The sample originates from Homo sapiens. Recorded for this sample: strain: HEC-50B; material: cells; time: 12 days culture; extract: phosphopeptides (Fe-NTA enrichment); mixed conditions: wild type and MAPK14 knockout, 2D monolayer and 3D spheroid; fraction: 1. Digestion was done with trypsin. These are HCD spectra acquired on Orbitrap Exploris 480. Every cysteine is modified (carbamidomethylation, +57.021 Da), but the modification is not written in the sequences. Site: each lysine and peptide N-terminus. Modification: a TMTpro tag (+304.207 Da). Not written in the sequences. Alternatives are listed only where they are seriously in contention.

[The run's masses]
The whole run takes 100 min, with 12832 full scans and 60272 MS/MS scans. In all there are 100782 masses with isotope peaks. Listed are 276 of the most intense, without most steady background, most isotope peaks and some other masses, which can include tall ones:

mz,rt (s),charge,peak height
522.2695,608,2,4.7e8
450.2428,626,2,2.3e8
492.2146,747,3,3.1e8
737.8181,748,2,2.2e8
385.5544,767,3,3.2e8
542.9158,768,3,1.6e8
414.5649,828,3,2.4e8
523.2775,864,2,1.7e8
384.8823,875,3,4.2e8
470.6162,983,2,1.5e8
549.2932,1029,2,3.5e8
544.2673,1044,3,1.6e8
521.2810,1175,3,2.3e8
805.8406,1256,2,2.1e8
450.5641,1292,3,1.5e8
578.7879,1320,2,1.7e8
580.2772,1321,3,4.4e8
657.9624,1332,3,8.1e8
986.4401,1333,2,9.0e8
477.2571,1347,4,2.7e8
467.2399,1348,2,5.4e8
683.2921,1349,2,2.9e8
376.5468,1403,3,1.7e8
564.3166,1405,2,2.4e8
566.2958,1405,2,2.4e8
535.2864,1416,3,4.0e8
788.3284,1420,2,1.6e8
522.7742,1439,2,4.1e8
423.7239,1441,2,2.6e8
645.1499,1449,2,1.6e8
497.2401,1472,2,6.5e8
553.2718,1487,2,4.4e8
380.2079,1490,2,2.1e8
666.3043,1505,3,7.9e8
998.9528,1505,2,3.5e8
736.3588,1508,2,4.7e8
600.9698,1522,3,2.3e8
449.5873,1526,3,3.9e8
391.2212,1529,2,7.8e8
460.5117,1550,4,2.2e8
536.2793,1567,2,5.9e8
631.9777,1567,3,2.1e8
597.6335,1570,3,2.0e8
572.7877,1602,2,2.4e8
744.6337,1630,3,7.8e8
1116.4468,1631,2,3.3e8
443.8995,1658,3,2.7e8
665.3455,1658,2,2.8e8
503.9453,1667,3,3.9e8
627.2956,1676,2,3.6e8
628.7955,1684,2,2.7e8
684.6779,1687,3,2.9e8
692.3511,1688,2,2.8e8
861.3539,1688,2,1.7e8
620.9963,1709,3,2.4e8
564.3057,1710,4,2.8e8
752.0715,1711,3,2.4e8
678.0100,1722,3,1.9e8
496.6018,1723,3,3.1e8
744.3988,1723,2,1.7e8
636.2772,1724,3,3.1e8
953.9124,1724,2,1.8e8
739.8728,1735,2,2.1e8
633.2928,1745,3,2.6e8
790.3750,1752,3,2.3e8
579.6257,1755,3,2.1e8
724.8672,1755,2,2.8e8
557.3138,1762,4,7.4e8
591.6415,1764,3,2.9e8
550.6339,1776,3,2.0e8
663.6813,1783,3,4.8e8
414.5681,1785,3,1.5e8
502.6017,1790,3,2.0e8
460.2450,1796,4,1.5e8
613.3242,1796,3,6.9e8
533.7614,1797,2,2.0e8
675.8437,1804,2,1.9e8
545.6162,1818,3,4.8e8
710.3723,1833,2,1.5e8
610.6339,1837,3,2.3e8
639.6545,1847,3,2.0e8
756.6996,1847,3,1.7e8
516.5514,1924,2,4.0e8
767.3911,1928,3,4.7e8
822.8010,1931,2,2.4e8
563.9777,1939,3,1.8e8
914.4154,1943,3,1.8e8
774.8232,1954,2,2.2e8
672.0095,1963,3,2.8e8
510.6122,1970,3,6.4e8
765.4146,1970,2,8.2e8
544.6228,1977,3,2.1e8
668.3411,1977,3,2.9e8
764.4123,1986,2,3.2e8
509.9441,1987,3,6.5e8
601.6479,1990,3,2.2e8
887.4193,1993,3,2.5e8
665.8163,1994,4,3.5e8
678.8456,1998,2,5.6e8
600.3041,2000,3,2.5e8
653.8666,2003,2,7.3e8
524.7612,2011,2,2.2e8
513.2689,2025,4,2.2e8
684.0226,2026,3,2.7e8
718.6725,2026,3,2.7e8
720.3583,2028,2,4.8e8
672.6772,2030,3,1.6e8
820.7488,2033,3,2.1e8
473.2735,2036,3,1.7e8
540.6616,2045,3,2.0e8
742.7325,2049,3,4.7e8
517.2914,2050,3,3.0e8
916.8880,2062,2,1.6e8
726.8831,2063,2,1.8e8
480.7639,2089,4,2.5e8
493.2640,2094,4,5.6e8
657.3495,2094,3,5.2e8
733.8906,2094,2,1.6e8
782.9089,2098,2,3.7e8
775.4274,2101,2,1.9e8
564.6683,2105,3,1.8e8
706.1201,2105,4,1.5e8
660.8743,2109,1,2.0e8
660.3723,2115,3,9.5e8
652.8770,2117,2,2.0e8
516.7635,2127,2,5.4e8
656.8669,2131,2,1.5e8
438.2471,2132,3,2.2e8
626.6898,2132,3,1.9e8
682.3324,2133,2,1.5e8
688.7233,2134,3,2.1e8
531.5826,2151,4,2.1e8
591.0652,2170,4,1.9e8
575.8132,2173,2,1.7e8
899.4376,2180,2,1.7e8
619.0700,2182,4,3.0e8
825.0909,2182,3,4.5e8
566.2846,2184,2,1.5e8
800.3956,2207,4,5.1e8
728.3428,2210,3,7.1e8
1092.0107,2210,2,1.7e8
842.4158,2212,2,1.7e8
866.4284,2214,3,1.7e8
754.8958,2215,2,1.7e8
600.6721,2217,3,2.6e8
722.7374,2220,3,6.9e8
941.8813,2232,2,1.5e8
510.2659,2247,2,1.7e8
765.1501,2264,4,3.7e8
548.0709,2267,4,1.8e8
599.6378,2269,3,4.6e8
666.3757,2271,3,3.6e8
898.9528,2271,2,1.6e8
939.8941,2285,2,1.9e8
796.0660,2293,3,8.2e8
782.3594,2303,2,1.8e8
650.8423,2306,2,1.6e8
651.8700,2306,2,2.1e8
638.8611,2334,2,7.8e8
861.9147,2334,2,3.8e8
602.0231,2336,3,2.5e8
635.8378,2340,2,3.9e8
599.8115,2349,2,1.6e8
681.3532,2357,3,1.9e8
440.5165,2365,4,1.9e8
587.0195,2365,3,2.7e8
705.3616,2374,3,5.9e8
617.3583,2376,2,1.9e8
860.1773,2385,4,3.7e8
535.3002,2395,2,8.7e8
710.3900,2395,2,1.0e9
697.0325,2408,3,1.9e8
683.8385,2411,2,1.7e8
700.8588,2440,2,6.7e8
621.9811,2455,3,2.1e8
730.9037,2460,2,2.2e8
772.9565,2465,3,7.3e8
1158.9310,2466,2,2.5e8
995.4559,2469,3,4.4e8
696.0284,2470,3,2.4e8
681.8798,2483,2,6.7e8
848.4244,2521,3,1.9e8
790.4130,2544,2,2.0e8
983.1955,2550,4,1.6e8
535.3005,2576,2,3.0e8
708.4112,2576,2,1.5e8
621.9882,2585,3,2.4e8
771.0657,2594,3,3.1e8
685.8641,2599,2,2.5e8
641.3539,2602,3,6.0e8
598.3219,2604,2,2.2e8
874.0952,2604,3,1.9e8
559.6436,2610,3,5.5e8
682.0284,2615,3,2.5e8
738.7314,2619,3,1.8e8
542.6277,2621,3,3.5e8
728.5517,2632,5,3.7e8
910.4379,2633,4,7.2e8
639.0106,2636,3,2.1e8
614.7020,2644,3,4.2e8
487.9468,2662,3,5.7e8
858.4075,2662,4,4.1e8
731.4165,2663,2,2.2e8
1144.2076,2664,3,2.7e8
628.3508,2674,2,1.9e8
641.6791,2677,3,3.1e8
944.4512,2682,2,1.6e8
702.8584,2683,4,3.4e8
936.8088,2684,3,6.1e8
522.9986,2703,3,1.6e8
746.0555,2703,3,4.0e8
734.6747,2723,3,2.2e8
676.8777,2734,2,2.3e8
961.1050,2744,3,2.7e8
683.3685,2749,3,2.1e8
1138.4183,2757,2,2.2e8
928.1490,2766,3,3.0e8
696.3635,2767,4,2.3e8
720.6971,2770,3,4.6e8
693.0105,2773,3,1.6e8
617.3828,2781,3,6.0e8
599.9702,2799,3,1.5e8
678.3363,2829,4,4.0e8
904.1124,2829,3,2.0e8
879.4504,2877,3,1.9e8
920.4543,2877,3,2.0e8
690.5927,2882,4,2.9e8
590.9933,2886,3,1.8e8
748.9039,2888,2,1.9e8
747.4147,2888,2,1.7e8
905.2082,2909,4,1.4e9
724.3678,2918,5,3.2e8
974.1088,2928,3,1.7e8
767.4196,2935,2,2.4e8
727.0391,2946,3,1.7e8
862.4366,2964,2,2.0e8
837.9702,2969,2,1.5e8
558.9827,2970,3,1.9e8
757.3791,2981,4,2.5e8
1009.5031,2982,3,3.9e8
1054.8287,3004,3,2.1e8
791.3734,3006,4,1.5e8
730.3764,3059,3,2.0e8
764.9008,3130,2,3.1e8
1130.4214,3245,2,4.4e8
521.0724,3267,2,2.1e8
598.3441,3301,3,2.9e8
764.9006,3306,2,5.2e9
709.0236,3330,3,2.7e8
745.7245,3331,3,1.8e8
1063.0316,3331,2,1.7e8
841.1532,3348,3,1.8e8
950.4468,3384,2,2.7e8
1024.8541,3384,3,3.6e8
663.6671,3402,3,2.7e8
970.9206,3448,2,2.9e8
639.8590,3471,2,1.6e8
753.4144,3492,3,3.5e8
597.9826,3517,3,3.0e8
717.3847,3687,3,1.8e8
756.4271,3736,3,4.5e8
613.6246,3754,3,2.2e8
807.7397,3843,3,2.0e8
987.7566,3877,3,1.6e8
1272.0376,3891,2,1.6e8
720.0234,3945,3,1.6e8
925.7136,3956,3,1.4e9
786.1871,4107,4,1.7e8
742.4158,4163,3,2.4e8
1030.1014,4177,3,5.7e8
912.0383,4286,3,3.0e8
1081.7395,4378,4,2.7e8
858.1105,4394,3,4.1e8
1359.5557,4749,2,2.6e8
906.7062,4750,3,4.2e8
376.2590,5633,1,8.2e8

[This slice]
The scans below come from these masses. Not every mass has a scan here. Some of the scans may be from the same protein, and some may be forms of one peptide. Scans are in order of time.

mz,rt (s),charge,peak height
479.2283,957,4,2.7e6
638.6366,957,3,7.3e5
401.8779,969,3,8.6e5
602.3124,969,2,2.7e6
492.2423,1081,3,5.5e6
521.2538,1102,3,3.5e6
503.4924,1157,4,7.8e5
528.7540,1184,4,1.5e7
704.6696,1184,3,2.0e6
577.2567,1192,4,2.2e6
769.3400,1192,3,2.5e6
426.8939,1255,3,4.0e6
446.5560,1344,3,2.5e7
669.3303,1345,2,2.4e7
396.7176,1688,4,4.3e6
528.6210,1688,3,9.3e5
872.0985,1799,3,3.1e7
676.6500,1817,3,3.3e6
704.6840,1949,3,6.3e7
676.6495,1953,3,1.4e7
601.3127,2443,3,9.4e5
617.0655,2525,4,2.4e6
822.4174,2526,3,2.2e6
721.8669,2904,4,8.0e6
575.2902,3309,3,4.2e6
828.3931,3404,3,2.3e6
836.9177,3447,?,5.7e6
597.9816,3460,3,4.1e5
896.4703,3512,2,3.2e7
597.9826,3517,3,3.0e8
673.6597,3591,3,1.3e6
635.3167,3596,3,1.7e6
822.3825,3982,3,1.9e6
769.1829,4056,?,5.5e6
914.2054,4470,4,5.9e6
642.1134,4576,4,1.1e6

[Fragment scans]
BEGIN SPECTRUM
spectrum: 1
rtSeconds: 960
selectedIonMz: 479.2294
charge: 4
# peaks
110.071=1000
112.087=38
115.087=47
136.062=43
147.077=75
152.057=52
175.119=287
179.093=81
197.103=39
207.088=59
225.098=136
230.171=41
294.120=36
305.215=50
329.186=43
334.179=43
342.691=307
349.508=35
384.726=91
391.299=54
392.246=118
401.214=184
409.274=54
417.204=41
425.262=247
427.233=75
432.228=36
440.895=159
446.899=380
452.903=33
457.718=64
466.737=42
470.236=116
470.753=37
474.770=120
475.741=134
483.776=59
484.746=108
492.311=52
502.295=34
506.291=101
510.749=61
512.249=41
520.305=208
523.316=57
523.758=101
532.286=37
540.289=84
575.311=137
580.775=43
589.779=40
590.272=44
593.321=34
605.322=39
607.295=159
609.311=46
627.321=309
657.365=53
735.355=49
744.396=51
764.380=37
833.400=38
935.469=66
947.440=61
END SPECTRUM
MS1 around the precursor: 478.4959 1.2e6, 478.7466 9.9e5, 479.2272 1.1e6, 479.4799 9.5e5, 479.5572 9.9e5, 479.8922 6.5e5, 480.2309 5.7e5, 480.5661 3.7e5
Ions assigned: 110.07 -> H immonium, 112.09 -> R-NH3 immonium, 175.12 -> y1, 197.10 -> int. HS-CO, 207.09 -> int. HS-H2O, 225.10 -> int. HS, 305.22 -> tag ion, 329.19 -> b3(2+), 392.25 -> b1, 401.21 -> y3, 432.23 -> b5-H2O(2+), 470.24 -> y4-H3PO4, 475.74 -> b6-H2O(2+), 484.75 -> b6(2+), 492.31 -> a2, 502.30 -> b2-H2O, 520.31 -> b2, 532.29 -> b7-H2O(2+), 605.32 -> b8(2+), 607.30 -> y5-H3PO4, 657.37 -> b3, 735.36 -> y6-H3PO4, 744.40 -> b4, 935.47 -> y8-H3PO4
Hits:
1. SQHSHSIQHS(ph)PER [very high, 99%]

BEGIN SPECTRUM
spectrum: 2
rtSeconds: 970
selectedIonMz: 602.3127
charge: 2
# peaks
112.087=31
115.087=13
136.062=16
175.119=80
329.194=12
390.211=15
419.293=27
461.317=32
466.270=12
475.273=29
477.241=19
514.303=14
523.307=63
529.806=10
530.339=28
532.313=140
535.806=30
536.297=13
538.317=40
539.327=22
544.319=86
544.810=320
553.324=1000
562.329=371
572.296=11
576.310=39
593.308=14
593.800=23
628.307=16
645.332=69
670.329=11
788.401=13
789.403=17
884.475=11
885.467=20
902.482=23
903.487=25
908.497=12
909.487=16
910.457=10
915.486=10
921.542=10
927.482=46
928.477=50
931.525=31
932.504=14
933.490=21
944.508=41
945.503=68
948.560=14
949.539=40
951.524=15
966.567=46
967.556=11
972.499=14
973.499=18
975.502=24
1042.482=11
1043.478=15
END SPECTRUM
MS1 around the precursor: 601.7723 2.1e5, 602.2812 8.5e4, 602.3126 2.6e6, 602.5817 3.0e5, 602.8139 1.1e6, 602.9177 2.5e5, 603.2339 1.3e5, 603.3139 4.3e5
Ions assigned: 112.09 -> R-NH3 immonium, 175.12 -> y1, 390.21 -> y3, 461.32 -> b1, 466.27 -> b6-H3PO4(2+), 477.24 -> y4, 530.34 -> b2-H3PO4, 553.32 -> precursor-H3PO4(2+), 576.31 -> y5, 593.31 -> precursor-H2O(2+), 593.80 -> precursor-NH3(2+), 645.33 -> y6-H3PO4, 931.53 -> b6-H3PO4
Hits:
1. RS(ph)VSSQR [very high, 99%]

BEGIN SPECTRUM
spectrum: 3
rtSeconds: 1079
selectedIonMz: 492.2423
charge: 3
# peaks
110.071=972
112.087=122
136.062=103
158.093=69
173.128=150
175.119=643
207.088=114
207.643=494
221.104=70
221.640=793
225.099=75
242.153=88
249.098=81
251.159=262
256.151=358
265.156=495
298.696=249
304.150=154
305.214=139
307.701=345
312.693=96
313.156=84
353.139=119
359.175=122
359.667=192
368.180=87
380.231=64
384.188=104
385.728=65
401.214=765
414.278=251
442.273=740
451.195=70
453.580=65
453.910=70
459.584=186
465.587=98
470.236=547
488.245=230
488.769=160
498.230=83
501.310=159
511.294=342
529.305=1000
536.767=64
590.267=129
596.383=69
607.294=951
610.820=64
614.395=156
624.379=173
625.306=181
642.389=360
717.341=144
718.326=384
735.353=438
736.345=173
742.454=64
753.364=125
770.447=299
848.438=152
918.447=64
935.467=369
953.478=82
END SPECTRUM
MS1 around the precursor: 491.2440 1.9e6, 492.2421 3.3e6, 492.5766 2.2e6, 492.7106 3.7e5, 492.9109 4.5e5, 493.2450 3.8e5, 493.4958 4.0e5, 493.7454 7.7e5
Relative to scan 1, this peptide measures about 439.18 Da lighter. The peaks in common include that scan's y1 and y3. Moved by the same mass, divided by the ion's charge: scan 1's b6(2+) to 265.16 (b2(2+) here), b8(2+) to 385.73 (b4(2+) here).
Ions assigned: 110.07 -> H immonium, 112.09 -> R-NH3 immonium, 158.09 -> y1-NH3, 175.12 -> y1, 221.64 -> b1(2+), 256.15 -> b2-H2O(2+), 265.16 -> b2(2+), 304.15 -> y5-H3PO4(2+), 305.21 -> tag ion, 312.69 -> b3-H2O(2+), 353.14 -> y5(2+), 368.18 -> y6-H3PO4(2+), 384.19 -> y3-NH3, 385.73 -> b4(2+), 401.21 -> y3, 414.28 -> a1, 442.27 -> b1, 459.58 -> precursor-H3PO4(3+), 470.24 -> y4-H3PO4, 488.77 -> b6-H3PO4(2+), 501.31 -> a2, 511.29 -> b2-H2O, 529.31 -> b2, 607.29 -> y5-H3PO4, 614.40 -> a3, 624.38 -> b3-H2O, 642.39 -> b3, 735.35 -> y6-H3PO4, 742.45 -> a4, 770.45 -> b4, 848.44 -> y7-H3PO4, 935.47 -> y8-H3PO4
Hits:
1. HSIQHS(ph)PER [very high, 99%]

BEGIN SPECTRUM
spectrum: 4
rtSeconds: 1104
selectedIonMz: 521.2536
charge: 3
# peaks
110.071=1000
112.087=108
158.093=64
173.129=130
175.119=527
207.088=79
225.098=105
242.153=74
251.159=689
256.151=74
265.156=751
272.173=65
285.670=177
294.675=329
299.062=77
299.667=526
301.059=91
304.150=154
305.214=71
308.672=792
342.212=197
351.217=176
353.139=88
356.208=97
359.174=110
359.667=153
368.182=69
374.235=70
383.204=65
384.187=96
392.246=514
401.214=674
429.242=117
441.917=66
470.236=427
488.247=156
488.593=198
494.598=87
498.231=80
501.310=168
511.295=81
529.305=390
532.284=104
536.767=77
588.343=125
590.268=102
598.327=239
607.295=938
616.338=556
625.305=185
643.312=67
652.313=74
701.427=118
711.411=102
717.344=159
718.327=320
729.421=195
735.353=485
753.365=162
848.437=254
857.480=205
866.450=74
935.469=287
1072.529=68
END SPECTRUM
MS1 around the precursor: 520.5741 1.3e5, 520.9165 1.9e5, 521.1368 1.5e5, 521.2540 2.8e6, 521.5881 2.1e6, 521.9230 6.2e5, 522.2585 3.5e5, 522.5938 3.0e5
Relative to scan 3, the neutral mass is about 87.03 Da heavier. Shared peaks include scan 3's y1, y3 and y5(2+). Shifted by that mass, divided by the ion's charge: that scan's b1 to 529.31 (b2 here), b1(2+) to 265.16 (b2(2+) here), b2 to 616.34 (b3 here), b2(2+) to 308.67 (b3(2+) here), b3 to 729.42 (b4 here).
Ions assigned: 110.07 -> H immonium, 112.09 -> R-NH3 immonium, 158.09 -> y1-NH3, 175.12 -> y1, 207.09 -> int. HS-H2O, 225.10 -> int. HS, 256.15 -> b2-H2O(2+), 265.16 -> b2(2+), 299.67 -> b3-H2O(2+), 304.15 -> y5-H3PO4(2+), 305.21 -> tag ion, 308.67 -> b3(2+), 353.14 -> y5(2+), 356.21 -> b4-H2O(2+), 368.18 -> y6-H3PO4(2+), 383.20 -> y3-H2O, 384.19 -> y3-NH3, 392.25 -> b1, 401.21 -> y3, 429.24 -> b5(2+), 470.24 -> y4-H3PO4, 488.59 -> precursor-H3PO4(3+), 501.31 -> a2, 511.30 -> b2-H2O, 529.31 -> b2, 532.28 -> b7-H3PO4(2+), 536.77 -> y9-H3PO4(2+), 588.34 -> a3, 598.33 -> b3-H2O, 607.30 -> y5-H3PO4, 616.34 -> b3, 701.43 -> a4, 711.41 -> b4-H2O, 729.42 -> b4, 735.35 -> y6-H3PO4, 848.44 -> y7-H3PO4, 857.48 -> b5, 935.47 -> y8-H3PO4, 1072.53 -> y9-H3PO4
Hits:
1. SHSIQHS(ph)PER [very high, 99%]

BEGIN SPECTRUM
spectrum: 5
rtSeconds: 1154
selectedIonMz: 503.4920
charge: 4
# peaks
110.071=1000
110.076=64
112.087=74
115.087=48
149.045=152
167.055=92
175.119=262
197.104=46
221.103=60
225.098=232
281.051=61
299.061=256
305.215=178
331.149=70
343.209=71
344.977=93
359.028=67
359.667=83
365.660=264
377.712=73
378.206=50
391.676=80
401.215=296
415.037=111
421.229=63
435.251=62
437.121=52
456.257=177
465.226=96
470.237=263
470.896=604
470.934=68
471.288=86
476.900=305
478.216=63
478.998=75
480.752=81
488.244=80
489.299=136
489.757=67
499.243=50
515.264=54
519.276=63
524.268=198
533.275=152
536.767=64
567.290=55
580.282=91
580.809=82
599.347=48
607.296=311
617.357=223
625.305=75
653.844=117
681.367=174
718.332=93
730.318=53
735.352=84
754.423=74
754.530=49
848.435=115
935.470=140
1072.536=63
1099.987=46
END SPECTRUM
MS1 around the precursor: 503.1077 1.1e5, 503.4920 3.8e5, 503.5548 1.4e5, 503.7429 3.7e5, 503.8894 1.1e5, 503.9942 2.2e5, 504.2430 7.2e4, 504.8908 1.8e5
Against scan 1, this peptide measures about 97.05 Da heavier. Recurring here: that scan's y1 and y3. Shifted by that mass, divided by the ion's charge: scan 1's b1 to 489.30 (b2 here), b2 to 617.36 (b3 here), b3 to 754.42 (b4 here), b3(2+) to 377.71 (b4(2+) here), b6(2+) to 533.28 (b7(2+) here).
Ions assigned: 110.07 -> H immonium, 112.09 -> R-NH3 immonium, 175.12 -> y1, 197.10 -> int. HS-CO, 225.10 -> int. HS, 305.22 -> tag ion, 377.71 -> b4(2+), 401.22 -> y3, 421.23 -> b5(2+), 470.24 -> y4-H3PO4, 471.29 -> b2-H2O, 479.00 -> precursor-H3PO4(4+), 480.75 -> b6-H2O(2+), 489.30 -> b2, 489.76 -> b6(2+), 524.27 -> b7-H2O(2+), 533.28 -> b7(2+), 536.77 -> y9-H3PO4(2+), 580.28 -> y10-H3PO4(2+), 580.81 -> b8-H2O(2+), 599.35 -> b3-H2O, 607.30 -> y5-H3PO4, 617.36 -> b3, 653.84 -> b9(2+), 735.35 -> y6-H3PO4, 754.42 -> b4, 848.44 -> y7-H3PO4, 935.47 -> y8-H3PO4, 1072.54 -> y9-H3PO4
Hits:
1. PSQHSHSIQHS(ph)PER [very high, 98%]

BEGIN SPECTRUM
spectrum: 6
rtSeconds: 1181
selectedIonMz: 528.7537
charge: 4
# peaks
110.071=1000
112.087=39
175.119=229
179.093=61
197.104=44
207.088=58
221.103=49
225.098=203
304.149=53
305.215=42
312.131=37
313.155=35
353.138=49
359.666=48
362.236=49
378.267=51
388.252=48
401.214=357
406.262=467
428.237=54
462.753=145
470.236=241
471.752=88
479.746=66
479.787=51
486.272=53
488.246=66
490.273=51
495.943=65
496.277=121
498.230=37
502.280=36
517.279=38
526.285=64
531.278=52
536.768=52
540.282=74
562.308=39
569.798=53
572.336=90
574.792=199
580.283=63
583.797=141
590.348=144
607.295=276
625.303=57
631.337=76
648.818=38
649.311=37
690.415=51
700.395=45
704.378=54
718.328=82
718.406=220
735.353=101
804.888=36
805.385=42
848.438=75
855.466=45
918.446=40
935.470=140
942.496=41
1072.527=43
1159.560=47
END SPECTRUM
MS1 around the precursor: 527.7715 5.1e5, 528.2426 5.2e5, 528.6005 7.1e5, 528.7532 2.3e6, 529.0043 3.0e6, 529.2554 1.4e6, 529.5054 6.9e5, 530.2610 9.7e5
Compared with scan 5, this peptide measures about 101.05 Da heavier. Recurring here: scan 5's y1 and y3. Shifted by that mass, divided by the ion's charge: scan 5's b2 to 590.35 (b3 here), b3 to 718.41 (b4 here), b4 to 855.47 (b5 here), b4(2+) to 428.24 (b5(2+) here), b5(2+) to 471.75 (b6(2+) here).
Ions assigned: 110.07 -> H immonium, 112.09 -> R-NH3 immonium, 175.12 -> y1, 197.10 -> int. HS-CO, 207.09 -> int. HS-H2O, 225.10 -> int. HS, 304.15 -> y5-H3PO4(2+), 305.22 -> tag ion, 312.13 -> int. SHS, 353.14 -> y5(2+), 378.27 -> a1, 401.21 -> y3, 406.26 -> b1, 428.24 -> b5(2+), 470.24 -> y4-H3PO4, 471.75 -> b6(2+), 531.28 -> b7-H2O(2+), 536.77 -> y9-H3PO4(2+), 540.28 -> b7(2+), 572.34 -> b3-H2O, 574.79 -> b8-H2O(2+), 580.28 -> y10-H3PO4(2+), 583.80 -> b8(2+), 590.35 -> b3, 607.30 -> y5-H3PO4, 631.34 -> b9-H2O(2+), 648.82 -> y11-H3PO4(2+), 690.42 -> a4, 700.40 -> b4-H2O, 718.41 -> b4, 735.35 -> y6-H3PO4, 804.89 -> y14-H3PO4(2+), 805.39 -> y14-H3PO4(2+) M+1, 848.44 -> y7-H3PO4, 855.47 -> b5, 935.47 -> y8-H3PO4, 942.50 -> b6, 1072.53 -> y9-H3PO4, 1159.56 -> y10-H3PO4
Hits:
1. TPSQHSHSIQHS(ph)PER [very high, 98%]

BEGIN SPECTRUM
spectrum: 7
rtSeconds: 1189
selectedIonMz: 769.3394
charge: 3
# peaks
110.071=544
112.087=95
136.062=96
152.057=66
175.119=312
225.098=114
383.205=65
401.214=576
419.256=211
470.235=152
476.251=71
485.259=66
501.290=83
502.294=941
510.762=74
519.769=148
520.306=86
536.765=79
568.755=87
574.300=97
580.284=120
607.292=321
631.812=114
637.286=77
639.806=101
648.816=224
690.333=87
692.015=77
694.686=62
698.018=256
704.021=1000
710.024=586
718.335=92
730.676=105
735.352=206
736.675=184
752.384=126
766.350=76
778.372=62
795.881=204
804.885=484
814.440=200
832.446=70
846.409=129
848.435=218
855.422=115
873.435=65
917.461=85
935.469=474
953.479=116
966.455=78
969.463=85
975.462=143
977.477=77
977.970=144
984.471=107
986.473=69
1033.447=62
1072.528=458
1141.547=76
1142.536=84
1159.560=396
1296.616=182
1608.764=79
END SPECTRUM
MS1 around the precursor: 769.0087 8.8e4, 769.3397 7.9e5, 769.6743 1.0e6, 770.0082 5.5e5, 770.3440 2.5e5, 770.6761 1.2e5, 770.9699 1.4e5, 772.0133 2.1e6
Compared with scan 6, this peptide measures about 194.01 Da heavier. The peaks in common include that scan's y1 and y3. Moved by the same mass, divided by the ion's charge: scan 6's b6(2+) to 568.76 (b7(2+) here), b7(2+) to 637.29 (b8(2+) here).
Ions assigned: 110.07 -> H immonium, 112.09 -> R-NH3 immonium, 175.12 -> y1, 225.10 -> int. HS, 383.21 -> y3-H2O, 401.21 -> y3, 419.26 -> b1, 470.24 -> y4-H3PO4, 476.25 -> b6-H3PO4(2+), 502.29 -> b2-H3PO4, 519.77 -> b7-H3PO4(2+), 536.77 -> y9-H3PO4(2+), 568.76 -> b7(2+), 580.28 -> y10-H3PO4(2+), 607.29 -> y5-H3PO4, 631.81 -> b9-H3PO4(2+), 637.29 -> b8(2+), 648.82 -> y11-H3PO4(2+), 735.35 -> y6-H3PO4, 736.68 -> precursor-H3PO4(3+), 752.38 -> b11-H3PO4(2+), 766.35 -> b4-H2O, 804.89 -> y14-H3PO4(2+), 814.44 -> b5-H3PO4, 848.44 -> y7-H3PO4, 935.47 -> y8-H3PO4, 1033.45 -> y8, 1072.53 -> y9-H3PO4, 1159.56 -> y10-H3PO4, 1296.62 -> y11-H3PO4, 1608.76 -> y14-H3PO4
Hits:
1. NT(ph)PSQHSHSIQHS(ph)PER [high, 95%]

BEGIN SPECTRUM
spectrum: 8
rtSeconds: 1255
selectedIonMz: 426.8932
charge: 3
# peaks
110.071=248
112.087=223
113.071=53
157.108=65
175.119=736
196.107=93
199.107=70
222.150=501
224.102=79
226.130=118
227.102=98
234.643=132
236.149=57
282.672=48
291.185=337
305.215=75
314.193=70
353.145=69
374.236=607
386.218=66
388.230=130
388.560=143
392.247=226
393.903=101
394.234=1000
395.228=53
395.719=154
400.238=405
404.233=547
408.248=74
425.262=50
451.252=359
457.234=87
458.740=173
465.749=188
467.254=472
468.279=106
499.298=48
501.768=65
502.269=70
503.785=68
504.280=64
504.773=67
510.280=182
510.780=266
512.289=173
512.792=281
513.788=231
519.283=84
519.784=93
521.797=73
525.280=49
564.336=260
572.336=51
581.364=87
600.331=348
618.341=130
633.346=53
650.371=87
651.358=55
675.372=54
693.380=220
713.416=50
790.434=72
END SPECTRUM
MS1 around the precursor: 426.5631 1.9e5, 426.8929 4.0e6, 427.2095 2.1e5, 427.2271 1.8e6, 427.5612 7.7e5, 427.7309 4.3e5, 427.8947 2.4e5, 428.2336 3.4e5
Ions assigned: 110.07 -> H immonium, 112.09 -> R-NH3 immonium, 157.11 -> y1-H2O, 175.12 -> y1, 199.11 -> int. PE-CO, 226.13 -> y3-NH3(2+), 227.10 -> int. PE, 234.64 -> y3(2+), 282.67 -> y4-NH3(2+), 291.19 -> y4(2+), 305.22 -> tag ion, 314.19 -> y2-NH3, 394.23 -> precursor-H3PO4(3+), 395.23 -> y6-H2O(2+), 395.72 -> y6-NH3(2+), 404.23 -> y6(2+), 451.25 -> y3-NH3, 468.28 -> y3, 564.34 -> y4-NH3, 581.36 -> y4, 600.33 -> b3-H3PO4, 633.35 -> int. PEIHR, 693.38 -> y5-NH3, 713.42 -> b4-H3PO4, 790.43 -> y6-NH3
Hits:
1. S(ph)PEIHRR [very high, 99%]

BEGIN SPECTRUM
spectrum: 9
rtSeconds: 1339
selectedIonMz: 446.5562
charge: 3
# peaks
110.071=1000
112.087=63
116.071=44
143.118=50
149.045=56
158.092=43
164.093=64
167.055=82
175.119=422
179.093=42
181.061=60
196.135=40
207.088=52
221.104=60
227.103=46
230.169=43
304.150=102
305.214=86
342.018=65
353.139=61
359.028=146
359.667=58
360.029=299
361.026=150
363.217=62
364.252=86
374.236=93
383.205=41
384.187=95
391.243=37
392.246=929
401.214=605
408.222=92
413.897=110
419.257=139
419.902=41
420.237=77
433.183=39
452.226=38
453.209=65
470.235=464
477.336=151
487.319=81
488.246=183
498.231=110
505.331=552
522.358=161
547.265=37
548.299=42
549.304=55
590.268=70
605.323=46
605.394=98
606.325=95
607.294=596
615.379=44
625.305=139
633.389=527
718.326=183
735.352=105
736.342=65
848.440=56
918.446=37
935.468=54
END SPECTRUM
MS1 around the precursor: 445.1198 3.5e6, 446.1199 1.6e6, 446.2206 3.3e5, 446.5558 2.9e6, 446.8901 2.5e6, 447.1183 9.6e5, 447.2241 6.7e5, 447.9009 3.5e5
Compared with scan 3, this peptide measures about 137.06 Da lighter. Recurring here: that scan's y1, y3 and y5(2+). Shifted by that mass: that scan's b2 to 392.25 (b1 here), b3 to 505.33 (b2 here), b4 to 633.39 (b3 here).
Ions assigned: 110.07 -> H immonium, 112.09 -> R-NH3 immonium, 158.09 -> y1-NH3, 175.12 -> y1, 227.10 -> int. PE, 304.15 -> y5-H3PO4(2+), 305.21 -> tag ion, 353.14 -> y5(2+), 364.25 -> a1, 383.21 -> y3-H2O, 384.19 -> y3-NH3, 392.25 -> b1, 401.21 -> y3, 413.90 -> precursor-H3PO4(3+), 420.24 -> b5-H3PO4(2+), 470.24 -> y4-H3PO4, 477.34 -> a2, 487.32 -> b2-H2O, 505.33 -> b2, 605.39 -> a3, 607.29 -> y5-H3PO4, 615.38 -> b3-H2O, 633.39 -> b3, 735.35 -> y6-H3PO4, 848.44 -> y7-H3PO4
Hits:
1. SIQHS(ph)PER [very high, 99%]

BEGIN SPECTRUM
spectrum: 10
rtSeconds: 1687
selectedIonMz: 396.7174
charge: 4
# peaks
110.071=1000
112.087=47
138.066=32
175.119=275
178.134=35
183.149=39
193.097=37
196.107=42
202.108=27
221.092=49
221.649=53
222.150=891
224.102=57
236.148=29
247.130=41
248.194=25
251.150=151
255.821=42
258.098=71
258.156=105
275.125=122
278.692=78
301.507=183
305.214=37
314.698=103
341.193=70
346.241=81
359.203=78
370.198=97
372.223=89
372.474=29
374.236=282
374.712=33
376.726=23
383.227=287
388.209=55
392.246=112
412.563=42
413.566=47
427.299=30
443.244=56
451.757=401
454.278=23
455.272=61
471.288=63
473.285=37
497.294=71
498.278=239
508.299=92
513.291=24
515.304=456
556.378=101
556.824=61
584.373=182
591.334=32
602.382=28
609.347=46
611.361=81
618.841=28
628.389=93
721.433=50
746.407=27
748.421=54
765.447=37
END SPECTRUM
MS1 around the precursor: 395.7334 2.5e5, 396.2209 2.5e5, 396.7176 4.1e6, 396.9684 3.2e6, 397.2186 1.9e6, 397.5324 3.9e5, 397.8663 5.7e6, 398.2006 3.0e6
Ions assigned: 110.07 -> H immonium, 112.09 -> R-NH3 immonium, 175.12 -> y1, 247.13 -> int. HH-CO, 251.15 -> int. IH, 255.82 -> y6(3+), 258.16 -> y4(2+), 275.13 -> int. HH, 301.51 -> y7(3+), 305.21 -> tag ion, 314.70 -> y5(2+), 341.19 -> int. PSR, 372.22 -> precursor-H3PO4(4+), 372.47 -> precursor-H3PO4(4+) M+1, 374.71 -> y6-NH3(2+), 383.23 -> y6(2+), 388.21 -> int. IHH, 443.24 -> y7-NH3(2+), 451.76 -> y7(2+), 454.28 -> int. IPSR, 471.29 -> b2-H3PO4, 497.29 -> y4-H2O, 498.28 -> y4-NH3, 508.30 -> y8(2+), 515.30 -> y4, 556.82 -> y9(2+), 584.37 -> b3-H3PO4, 611.36 -> y5-NH3, 628.39 -> y5, 721.43 -> b4-H3PO4, 748.42 -> y6-NH3, 765.45 -> y6
Hits:
1. S(ph)PIHHIPSRR [very high, 99%]

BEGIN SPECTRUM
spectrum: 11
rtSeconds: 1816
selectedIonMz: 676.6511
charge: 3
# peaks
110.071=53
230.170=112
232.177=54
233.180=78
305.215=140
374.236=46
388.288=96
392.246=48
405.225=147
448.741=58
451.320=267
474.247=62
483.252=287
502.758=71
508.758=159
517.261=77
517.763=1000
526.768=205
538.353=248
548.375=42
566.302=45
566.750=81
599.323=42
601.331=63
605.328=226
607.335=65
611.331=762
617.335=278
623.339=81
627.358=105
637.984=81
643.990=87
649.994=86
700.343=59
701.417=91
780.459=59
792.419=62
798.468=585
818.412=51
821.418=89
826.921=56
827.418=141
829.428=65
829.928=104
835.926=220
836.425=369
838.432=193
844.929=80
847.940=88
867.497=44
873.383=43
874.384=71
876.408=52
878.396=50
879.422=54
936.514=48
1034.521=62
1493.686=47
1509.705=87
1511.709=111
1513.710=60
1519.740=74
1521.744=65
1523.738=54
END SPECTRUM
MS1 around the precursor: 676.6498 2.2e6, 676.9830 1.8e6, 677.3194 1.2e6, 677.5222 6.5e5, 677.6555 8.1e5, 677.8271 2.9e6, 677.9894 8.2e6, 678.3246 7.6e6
Ions assigned: 305.22 -> tag ion, 392.25 -> b1, 405.23 -> b5(2+), 448.74 -> b6(2+), 451.32 -> y1, 483.25 -> b7-H3PO4(2+), 538.35 -> y2, 566.75 -> b8-H3PO4(2+), 643.99 -> precursor-H3PO4(3+), 701.42 -> y3, 780.46 -> y4-H2O, 792.42 -> b5-NH3, 798.47 -> y4, 867.50 -> y5-H3PO4
Hits:
1. SSSSRSS(ph)S(ph)PYSK [high, 90%]
2. SSSSRS(ph)SS(ph)PYSK [very low, 10%]
Too few site-determining ions to place the modification firmly.

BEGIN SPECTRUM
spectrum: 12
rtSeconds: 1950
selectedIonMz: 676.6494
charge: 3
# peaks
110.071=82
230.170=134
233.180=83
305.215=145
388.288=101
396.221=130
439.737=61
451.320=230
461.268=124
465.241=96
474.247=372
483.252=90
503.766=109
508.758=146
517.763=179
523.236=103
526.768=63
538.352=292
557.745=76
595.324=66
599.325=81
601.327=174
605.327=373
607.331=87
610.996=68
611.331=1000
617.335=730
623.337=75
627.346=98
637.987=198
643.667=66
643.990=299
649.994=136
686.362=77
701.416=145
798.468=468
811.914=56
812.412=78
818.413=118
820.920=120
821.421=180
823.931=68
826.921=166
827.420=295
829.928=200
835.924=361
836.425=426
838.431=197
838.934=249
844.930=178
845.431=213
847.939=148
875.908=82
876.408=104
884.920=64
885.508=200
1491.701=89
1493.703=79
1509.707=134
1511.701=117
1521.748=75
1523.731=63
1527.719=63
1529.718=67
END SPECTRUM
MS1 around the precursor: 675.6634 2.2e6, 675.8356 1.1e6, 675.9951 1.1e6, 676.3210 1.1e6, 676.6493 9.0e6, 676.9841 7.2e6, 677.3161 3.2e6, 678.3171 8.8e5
Ions assigned: 305.22 -> tag ion, 396.22 -> b5-H3PO4(2+), 439.74 -> b6-H3PO4(2+), 451.32 -> y1, 461.27 -> b2-H3PO4, 523.24 -> b7-H3PO4(2+), 538.35 -> y2, 599.33 -> y8-H3PO4(2+), 643.99 -> precursor-H3PO4(3+), 686.36 -> y10-H3PO4(2+), 701.42 -> y3, 798.47 -> y4, 885.51 -> y5
Hits:
1. SS(ph)SSRSS(ph)SPYSK [very low, 30%]
2. SS(ph)SSRSSS(ph)PYSK [very low, 30%]
3. S(ph)SSSRSS(ph)SPYSK [very low, 15%]
4. S(ph)SSSRSSS(ph)PYSK [very low, 10%]
5. something unlisted [very low, 15%]
Too few site-determining ions to place the modification firmly.

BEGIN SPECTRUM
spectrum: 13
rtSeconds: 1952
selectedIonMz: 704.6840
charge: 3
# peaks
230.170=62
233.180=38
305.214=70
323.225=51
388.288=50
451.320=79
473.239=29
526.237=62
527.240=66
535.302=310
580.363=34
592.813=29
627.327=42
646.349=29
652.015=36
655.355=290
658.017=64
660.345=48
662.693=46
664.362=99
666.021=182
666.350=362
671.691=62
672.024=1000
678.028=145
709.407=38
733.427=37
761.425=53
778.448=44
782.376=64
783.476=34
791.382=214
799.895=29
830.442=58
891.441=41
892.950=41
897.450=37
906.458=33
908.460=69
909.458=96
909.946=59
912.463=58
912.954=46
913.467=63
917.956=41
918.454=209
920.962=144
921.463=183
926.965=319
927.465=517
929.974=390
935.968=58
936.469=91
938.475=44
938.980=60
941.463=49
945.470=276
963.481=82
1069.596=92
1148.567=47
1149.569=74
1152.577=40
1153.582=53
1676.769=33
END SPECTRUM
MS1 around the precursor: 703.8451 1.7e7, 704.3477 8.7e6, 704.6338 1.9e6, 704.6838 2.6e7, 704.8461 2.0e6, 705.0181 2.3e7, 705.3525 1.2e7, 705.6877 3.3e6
Ions assigned: 305.21 -> tag ion, 451.32 -> y1, 473.24 -> b6-H3PO4(2+), 535.30 -> y6(2+), 580.36 -> y2, 592.81 -> y7(2+), 627.33 -> y8-H3PO4(2+), 672.02 -> precursor-H3PO4(3+), 709.41 -> y3, 733.43 -> a4, 761.43 -> b4, 782.38 -> b11-H3PO4(2+), 830.44 -> b5-H3PO4, 945.47 -> b6-H3PO4, 1069.60 -> y6, 1149.57 -> b8-H3PO4
Hits:
1. GNRES(ph)DGFREEK [very high, 99%]

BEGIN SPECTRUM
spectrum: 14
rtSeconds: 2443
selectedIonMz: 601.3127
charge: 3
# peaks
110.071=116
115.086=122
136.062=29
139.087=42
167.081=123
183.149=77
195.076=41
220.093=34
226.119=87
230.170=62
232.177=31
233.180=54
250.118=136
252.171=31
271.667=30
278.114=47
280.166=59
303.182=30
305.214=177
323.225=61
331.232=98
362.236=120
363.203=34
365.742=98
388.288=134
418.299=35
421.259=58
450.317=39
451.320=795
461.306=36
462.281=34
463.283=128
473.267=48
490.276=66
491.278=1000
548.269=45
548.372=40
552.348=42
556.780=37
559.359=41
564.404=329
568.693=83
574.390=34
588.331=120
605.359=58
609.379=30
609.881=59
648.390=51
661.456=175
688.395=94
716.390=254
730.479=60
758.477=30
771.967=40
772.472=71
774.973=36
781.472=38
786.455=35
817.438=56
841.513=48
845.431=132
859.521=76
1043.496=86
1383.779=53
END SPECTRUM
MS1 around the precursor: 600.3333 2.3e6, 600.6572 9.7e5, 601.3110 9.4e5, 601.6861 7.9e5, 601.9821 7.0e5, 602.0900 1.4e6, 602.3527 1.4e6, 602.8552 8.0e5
Ions assigned: 226.12 -> int. PQ, 305.21 -> tag ion, 331.23 -> y3(2+), 362.24 -> b1, 365.74 -> y4-H3PO4(2+), 451.32 -> y1, 463.28 -> a2, 473.27 -> b2-H2O, 491.28 -> b2, 564.40 -> y2, 588.33 -> b3, 661.46 -> y3, 688.40 -> a4, 716.39 -> b4, 730.48 -> y4-H3PO4, 817.44 -> a5, 845.43 -> b5, 859.52 -> y5-H3PO4, 1043.50 -> b7-H3PO4
Hits:
1. GEPQEES(ph)PLK [very high, 99%]

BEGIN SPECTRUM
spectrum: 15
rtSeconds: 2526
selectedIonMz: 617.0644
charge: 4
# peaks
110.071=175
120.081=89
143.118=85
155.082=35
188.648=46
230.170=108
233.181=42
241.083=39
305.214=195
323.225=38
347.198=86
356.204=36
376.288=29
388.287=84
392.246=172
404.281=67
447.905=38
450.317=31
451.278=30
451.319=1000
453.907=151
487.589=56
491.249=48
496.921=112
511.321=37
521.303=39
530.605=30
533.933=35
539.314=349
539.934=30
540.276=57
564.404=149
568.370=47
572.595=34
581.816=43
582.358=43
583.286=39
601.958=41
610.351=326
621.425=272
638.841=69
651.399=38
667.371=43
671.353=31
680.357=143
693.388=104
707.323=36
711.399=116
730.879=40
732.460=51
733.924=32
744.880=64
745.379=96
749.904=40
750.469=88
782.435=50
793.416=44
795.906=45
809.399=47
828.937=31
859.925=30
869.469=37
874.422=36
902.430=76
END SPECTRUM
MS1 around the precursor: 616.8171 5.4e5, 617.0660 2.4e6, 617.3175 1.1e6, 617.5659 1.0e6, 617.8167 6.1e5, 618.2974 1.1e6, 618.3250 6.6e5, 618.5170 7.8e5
Ions assigned: 110.07 -> H immonium, 120.08 -> F immonium, 305.21 -> tag ion, 392.25 -> b1, 451.32 -> y1, 511.32 -> a2, 521.30 -> b2-H2O, 539.31 -> b2, 564.40 -> y2, 572.60 -> b12(3+), 581.82 -> b8(2+), 582.36 -> a3, 610.35 -> b3, 621.43 -> y3, 638.84 -> b9(2+), 680.36 -> b10-H3PO4(2+), 693.39 -> b4-H2O, 711.40 -> b4, 732.46 -> y4-H2O, 744.88 -> b11-H3PO4(2+), 745.38 -> b11-H3PO4(2+) M+1, 749.90 -> y10-H3PO4(2+), 750.47 -> y4, 782.44 -> b5, 793.42 -> y11-H3PO4(2+), 809.40 -> b12-H3PO4(2+), 828.94 -> y12-H3PO4(2+), 869.47 -> b6, 902.43 -> b14-H3PO4(2+)
Hits:
1. SFATASHRNT(ph)EEEGLK [very high, 99%]

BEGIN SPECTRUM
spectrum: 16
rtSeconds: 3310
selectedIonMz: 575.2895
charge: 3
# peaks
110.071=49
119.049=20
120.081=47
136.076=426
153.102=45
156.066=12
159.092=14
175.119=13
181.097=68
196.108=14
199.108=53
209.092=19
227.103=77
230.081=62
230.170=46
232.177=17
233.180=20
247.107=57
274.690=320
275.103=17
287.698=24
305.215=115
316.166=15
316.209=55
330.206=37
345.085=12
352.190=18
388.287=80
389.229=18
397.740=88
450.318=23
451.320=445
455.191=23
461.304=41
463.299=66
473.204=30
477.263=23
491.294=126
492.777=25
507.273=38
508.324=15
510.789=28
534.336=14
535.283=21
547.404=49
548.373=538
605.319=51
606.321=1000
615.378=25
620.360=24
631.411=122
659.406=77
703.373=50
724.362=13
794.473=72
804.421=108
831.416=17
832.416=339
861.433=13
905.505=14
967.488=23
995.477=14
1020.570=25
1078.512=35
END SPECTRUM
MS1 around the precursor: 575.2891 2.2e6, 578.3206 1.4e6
Ions assigned: 136.08 -> Y immonium, 159.09 -> W immonium, 199.11 -> int. PE-CO, 209.09 -> int. PE-H2O, 227.10 -> int. PE, 274.69 -> y2(2+), 305.22 -> tag ion, 316.21 -> y3-H3PO4(2+), 345.09 -> int. YT(ph), 397.74 -> y4-H3PO4(2+), 451.32 -> y1, 463.30 -> a1, 491.29 -> b1, 510.79 -> y6-H3PO4(2+), 548.37 -> y2, 606.32 -> b2, 631.41 -> y3-H3PO4, 703.37 -> b3, 794.47 -> y4-H3PO4, 804.42 -> a4, 832.42 -> b4, 967.49 -> a5, 995.48 -> b5, 1020.57 -> y6-H3PO4, 1078.51 -> b6-H3PO4
Hits:
1. WDPEYT(ph)PK [very high, 99%]

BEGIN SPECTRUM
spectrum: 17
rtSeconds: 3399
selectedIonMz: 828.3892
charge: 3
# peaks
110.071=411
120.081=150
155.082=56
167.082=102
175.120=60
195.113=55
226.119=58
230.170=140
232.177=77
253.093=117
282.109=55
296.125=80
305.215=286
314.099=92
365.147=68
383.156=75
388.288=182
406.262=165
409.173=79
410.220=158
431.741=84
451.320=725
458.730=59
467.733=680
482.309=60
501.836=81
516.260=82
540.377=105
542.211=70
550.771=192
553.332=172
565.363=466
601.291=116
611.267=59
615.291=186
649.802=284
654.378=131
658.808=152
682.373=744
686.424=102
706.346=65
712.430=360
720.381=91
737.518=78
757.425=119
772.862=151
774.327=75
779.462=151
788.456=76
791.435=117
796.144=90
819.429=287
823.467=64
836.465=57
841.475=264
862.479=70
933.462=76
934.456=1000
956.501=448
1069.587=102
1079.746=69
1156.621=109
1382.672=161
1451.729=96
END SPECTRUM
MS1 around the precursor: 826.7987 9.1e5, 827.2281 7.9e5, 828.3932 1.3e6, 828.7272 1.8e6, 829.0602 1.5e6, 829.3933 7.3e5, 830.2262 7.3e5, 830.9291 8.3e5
Ions assigned: 110.07 -> H immonium, 120.08 -> F immonium, 253.09 -> int. HD, 305.22 -> tag ion, 406.26 -> b1, 410.22 -> b4(2+), 451.32 -> y1, 458.73 -> b5-H2O(2+), 467.73 -> b5(2+), 516.26 -> b6(2+), 550.77 -> b7-H3PO4(2+), 553.33 -> b2, 565.36 -> y2, 615.29 -> b8-H3PO4(2+), 654.38 -> a3, 658.81 -> b9-H3PO4(2+), 682.37 -> b3, 712.43 -> y3, 772.86 -> b11-H3PO4(2+), 791.44 -> a4, 819.43 -> b4, 823.47 -> y4-H2O, 841.48 -> y4, 934.46 -> b5, 956.50 -> y5, 1069.59 -> y6, 1156.62 -> y7, 1451.73 -> y10-H3PO4
Hits:
1. TFEHDPS(ph)ESIDEFNK [very high, 99%]

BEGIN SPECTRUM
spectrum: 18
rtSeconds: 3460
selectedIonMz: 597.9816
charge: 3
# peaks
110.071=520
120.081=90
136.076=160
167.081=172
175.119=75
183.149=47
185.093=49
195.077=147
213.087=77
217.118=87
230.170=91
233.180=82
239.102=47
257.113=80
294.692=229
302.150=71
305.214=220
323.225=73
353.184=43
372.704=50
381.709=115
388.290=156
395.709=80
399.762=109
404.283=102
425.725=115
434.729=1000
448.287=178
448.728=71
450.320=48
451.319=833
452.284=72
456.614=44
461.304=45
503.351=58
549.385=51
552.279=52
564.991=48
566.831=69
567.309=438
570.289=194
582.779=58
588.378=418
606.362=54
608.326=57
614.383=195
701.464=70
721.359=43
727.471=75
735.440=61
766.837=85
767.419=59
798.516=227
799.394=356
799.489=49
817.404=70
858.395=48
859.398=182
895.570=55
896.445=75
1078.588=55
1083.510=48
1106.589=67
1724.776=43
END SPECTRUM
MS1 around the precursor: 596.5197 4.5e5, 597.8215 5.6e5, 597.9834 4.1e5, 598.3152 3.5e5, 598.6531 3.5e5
Ions assigned: 110.07 -> H immonium, 120.08 -> F immonium, 136.08 -> Y immonium, 294.69 -> y2(2+), 305.21 -> tag ion, 399.76 -> y4(2+), 448.29 -> y5(2+), 451.32 -> y1, 452.28 -> b1, 567.31 -> b2, 588.38 -> y2, 701.46 -> y3, 798.52 -> y4, 799.39 -> b4-H3PO4, 895.57 -> y5, 896.45 -> b5-H3PO4, 1106.59 -> b7-H3PO4
Hits:
1. FDYS(ph)PPLHK [very high, 99%]

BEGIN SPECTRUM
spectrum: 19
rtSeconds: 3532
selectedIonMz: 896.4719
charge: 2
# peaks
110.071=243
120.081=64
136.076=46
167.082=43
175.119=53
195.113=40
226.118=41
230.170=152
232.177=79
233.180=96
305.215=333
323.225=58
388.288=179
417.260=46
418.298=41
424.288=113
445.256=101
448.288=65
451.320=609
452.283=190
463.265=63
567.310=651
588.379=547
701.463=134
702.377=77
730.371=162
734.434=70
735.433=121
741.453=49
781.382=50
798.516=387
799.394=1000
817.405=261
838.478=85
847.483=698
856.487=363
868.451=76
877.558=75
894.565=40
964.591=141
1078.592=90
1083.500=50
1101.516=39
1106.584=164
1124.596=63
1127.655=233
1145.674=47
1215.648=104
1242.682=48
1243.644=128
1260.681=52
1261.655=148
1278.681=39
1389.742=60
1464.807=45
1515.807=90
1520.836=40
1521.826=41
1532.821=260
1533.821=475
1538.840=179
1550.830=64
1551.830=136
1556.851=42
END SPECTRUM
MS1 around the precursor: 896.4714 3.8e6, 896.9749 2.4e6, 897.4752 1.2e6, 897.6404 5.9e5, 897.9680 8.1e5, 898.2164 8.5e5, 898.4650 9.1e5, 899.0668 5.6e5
The same neutral mass as scan 18, at another charge. The peaks in common include that scan's b1, b2, y1, y2, y3, y4 and y5(2+).
Ions assigned: 110.07 -> H immonium, 120.08 -> F immonium, 136.08 -> Y immonium, 195.11 -> int. PP, 305.22 -> tag ion, 424.29 -> a1, 445.26 -> int. PPLH, 448.29 -> y5(2+), 451.32 -> y1, 452.28 -> b1, 567.31 -> b2, 588.38 -> y2, 701.46 -> y3, 702.38 -> a3, 730.37 -> b3, 798.52 -> y4, 799.39 -> b4-H3PO4, 847.48 -> precursor-H3PO4(2+), 964.59 -> y6-H3PO4, 1106.58 -> b7-H3PO4, 1127.66 -> y7-H3PO4, 1242.68 -> y8-H3PO4, 1243.64 -> b8-H3PO4
Hits:
1. FDYS(ph)PPLHK [very high, 99%]

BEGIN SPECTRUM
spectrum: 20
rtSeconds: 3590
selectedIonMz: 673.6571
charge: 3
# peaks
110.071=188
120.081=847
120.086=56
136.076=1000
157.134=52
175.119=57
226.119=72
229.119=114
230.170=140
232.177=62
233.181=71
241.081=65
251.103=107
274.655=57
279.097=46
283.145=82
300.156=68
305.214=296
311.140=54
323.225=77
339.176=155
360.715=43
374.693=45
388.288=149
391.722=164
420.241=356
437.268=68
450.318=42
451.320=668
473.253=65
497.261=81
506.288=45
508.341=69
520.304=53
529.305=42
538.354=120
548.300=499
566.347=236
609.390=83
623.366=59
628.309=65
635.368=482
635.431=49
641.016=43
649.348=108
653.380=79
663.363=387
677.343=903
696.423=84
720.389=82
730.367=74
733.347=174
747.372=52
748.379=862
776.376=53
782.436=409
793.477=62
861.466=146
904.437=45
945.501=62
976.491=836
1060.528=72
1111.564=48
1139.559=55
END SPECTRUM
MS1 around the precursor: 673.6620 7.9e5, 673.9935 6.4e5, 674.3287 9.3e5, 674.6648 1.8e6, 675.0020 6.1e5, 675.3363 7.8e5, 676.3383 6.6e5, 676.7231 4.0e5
Ions assigned: 120.08 -> F immonium, 136.08 -> Y immonium, 229.12 -> int. LD, 251.10 -> int. DY-CO, 279.10 -> int. DY, 283.15 -> int. YF-CO, 300.16 -> int. ALD, 305.21 -> tag ion, 311.14 -> int. YF, 391.72 -> y4-H3PO4(2+), 420.24 -> b1, 451.32 -> y1, 473.25 -> y5-H3PO4(2+), 520.30 -> a2, 548.30 -> b2, 566.35 -> y2, 635.37 -> y3-H3PO4, 649.35 -> a3, 677.34 -> b3, 720.39 -> a4, 730.37 -> b4-H2O, 733.35 -> y3, 748.38 -> b4, 782.44 -> y4-H3PO4, 861.47 -> b5, 945.50 -> y5-H3PO4, 976.49 -> b6, 1060.53 -> y6-H3PO4, 1111.56 -> a7, 1139.56 -> b7
Hits:
1. DQEALDYFS(ph)DK [very high, 99%]

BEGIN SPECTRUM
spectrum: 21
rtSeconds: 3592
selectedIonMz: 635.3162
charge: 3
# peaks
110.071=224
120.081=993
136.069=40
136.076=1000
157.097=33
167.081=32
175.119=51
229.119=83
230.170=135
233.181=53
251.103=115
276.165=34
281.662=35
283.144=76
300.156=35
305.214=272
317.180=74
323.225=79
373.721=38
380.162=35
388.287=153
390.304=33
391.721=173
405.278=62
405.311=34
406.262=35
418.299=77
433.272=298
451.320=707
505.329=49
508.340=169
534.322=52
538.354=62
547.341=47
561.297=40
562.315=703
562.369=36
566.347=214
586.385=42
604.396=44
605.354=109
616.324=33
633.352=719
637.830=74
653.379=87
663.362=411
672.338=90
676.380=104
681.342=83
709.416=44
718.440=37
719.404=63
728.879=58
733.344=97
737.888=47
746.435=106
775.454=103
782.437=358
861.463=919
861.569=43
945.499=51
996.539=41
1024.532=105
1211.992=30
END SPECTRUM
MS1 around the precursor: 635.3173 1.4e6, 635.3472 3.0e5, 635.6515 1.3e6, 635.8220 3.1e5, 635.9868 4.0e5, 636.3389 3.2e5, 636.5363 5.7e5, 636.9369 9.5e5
Relative to scan 20, the neutral mass is about 115.02 Da lighter. The peaks in common include that scan's y1, y2 and y3. Shifted by that mass: scan 20's b2 to 433.27 (b1 here), b3 to 562.32 (b2 here), b4 to 633.35 (b3 here), b5 to 746.44 (b4 here), b6 to 861.46 (b5 here).
Ions assigned: 120.08 -> F immonium, 136.08 -> Y immonium, 229.12 -> int. LD, 300.16 -> int. ALD, 305.21 -> tag ion, 391.72 -> y4-H3PO4(2+), 405.28 -> a1, 433.27 -> b1, 451.32 -> y1, 534.32 -> a2, 562.32 -> b2, 566.35 -> y2, 605.35 -> a3, 616.32 -> b3-NH3, 633.35 -> b3, 718.44 -> a4, 733.34 -> y3, 746.44 -> b4, 782.44 -> y4-H3PO4, 861.46 -> b5, 945.50 -> y5-H3PO4, 1024.53 -> b6
Hits:
1. QEALDYFS(ph)DK [very high, 99%]

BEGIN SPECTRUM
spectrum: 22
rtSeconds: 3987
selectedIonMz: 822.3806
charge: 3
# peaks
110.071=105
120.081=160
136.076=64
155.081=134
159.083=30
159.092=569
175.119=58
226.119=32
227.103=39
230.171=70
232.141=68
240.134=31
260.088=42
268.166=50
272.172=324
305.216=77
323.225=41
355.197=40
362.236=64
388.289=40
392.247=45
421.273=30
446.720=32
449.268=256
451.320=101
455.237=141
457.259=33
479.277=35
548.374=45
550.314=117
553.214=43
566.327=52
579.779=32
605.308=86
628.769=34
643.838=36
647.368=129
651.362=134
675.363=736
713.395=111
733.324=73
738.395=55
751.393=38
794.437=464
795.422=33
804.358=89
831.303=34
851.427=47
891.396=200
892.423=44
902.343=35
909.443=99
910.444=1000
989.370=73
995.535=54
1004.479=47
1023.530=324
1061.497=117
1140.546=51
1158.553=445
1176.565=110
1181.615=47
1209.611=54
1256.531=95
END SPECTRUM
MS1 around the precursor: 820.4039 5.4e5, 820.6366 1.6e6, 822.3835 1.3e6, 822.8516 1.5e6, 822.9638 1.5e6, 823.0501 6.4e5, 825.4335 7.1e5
Ions assigned: 136.08 -> Y immonium, 155.08 -> int. PG, 159.09 -> W immonium, 175.12 -> y1, 260.09 -> int. SGD, 268.17 -> int. PGL, 272.17 -> y2, 305.22 -> tag ion, 355.20 -> int. PGLS, 392.25 -> b1, 455.24 -> y4-H3PO4, 479.28 -> b2, 550.31 -> b3, 553.21 -> y4, 579.78 -> y11-H3PO4(2+), 628.77 -> y11(2+), 651.36 -> b4, 733.32 -> y6-H3PO4, 738.40 -> b5, 795.42 -> b6, 804.36 -> y7-H3PO4, 831.30 -> y6, 891.40 -> y8-H3PO4, 902.34 -> y7, 910.44 -> b7, 989.37 -> y8, 995.54 -> a8, 1004.48 -> y9-H3PO4, 1023.53 -> b8, 1061.50 -> y10-H3PO4, 1158.55 -> y11-H3PO4, 1181.62 -> a9, 1209.61 -> b9, 1256.53 -> y11
Hits:
1. SSATSGDIWPGLSAYDNS(ph)PR [very high, 99%]

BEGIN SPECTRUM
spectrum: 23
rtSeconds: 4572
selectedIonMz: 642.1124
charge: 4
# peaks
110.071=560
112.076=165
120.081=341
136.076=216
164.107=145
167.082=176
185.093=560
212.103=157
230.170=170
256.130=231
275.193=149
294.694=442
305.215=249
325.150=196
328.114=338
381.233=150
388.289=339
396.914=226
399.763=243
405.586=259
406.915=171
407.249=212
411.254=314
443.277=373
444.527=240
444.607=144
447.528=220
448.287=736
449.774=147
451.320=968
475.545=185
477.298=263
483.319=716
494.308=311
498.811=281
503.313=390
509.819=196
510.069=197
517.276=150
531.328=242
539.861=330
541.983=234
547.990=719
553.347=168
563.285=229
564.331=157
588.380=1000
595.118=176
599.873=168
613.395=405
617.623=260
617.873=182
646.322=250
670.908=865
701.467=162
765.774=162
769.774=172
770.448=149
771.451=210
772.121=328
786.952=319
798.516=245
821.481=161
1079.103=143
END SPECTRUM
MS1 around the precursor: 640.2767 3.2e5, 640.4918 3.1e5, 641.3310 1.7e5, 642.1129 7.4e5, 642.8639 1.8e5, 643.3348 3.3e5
Relative to scan 19, this peptide measures about 773.49 Da heavier. Shared peaks include scan 19's y1, y2, y3, y4 and y5(2+).
Ions assigned: 110.07 -> H immonium, 120.08 -> F immonium, 136.08 -> Y immonium, 294.69 -> y2(2+), 305.22 -> tag ion, 399.76 -> y4(2+), 448.29 -> y5(2+), 451.32 -> y1, 483.32 -> b3(2+), 539.86 -> b4(2+), 564.33 -> y7-H3PO4(2+), 588.38 -> y2, 613.40 -> b5(2+), 617.62 -> precursor-H3PO4(4+), 617.87 -> precursor-H3PO4(4+) M+1, 670.91 -> b6(2+), 701.47 -> y3, 786.95 -> b8-H3PO4(2+), 798.52 -> y4
Hits:
1. LKDLFDYS(ph)PPLHK [very high, 98%]

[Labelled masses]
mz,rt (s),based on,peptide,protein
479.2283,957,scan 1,SQHSHSIQHS(ph)PER,BCLAF1
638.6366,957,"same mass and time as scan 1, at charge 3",SQHSHSIQHS(ph)PER,BCLAF1
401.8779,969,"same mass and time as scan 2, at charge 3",RS(ph)VSSQR,BCLAF1
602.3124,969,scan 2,RS(ph)VSSQR,BCLAF1
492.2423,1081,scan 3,HSIQHS(ph)PER,BCLAF1
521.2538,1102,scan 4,SHSIQHS(ph)PER,BCLAF1
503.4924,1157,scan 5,PSQHSHSIQHS(ph)PER,BCLAF1
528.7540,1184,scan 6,TPSQHSHSIQHS(ph)PER,BCLAF1
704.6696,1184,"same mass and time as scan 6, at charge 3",TPSQHSHSIQHS(ph)PER,BCLAF1
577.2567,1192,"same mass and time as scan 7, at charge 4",NT(ph)PSQHSHSIQHS(ph)PER,BCLAF1
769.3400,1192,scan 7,NT(ph)PSQHSHSIQHS(ph)PER,BCLAF1
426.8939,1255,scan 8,S(ph)PEIHRR,BCLAF1 (or a close relative)
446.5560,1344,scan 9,SIQHS(ph)PER,BCLAF1
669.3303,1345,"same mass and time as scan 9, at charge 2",SIQHS(ph)PER,BCLAF1
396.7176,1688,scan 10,S(ph)PIHHIPSRR,BCLAF1
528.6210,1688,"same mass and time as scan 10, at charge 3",S(ph)PIHHIPSRR,BCLAF1
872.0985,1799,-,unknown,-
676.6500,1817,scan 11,SSSSRSS(ph)S(ph)PYSK (site uncertain),BCLAF1
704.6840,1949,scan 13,GNRES(ph)DGFREEK,BCLAF1
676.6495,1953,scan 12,SS(ph)SSRSS(ph)SPYSK (site uncertain),BCLAF1
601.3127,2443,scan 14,GEPQEES(ph)PLK,BCLAF1
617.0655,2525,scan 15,SFATASHRNT(ph)EEEGLK,BCLAF1
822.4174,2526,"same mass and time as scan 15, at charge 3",SFATASHRNT(ph)EEEGLK,BCLAF1
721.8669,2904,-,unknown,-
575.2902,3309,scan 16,WDPEYT(ph)PK,BCLAF1 (or a close relative)
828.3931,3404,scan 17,TFEHDPS(ph)ESIDEFNK,BCLAF1
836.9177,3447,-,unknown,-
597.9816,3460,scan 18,FDYS(ph)PPLHK,BCLAF1
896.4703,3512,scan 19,FDYS(ph)PPLHK,BCLAF1
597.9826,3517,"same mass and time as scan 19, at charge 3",FDYS(ph)PPLHK,BCLAF1
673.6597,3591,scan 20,DQEALDYFS(ph)DK,BCLAF1
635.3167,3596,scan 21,QEALDYFS(ph)DK,BCLAF1
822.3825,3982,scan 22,SSATSGDIWPGLSAYDNS(ph)PR,BCLAF1
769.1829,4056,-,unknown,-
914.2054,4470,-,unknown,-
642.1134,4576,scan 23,LKDLFDYS(ph)PPLHK,BCLAF1

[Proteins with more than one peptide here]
- Scans 1, 2, 3, 4, 5, 6, 7, 8, 9, 10, 11, 12, 13, 14, 15, 16, 17, 18, 19, 20, 21, 22 and 23: 21 peptides of Bcl-2-associated transcription factor 1 (BCLAF1, Q9NYF8). These scans cover residues 118-124, 141-152, 171-180, 190-224, 256-271, 290-299, 377-387, 422-437, 446-457, 505-517, 648-654 and 835-842 of its 920 residues. 2 of the peptides could also come from a close relative.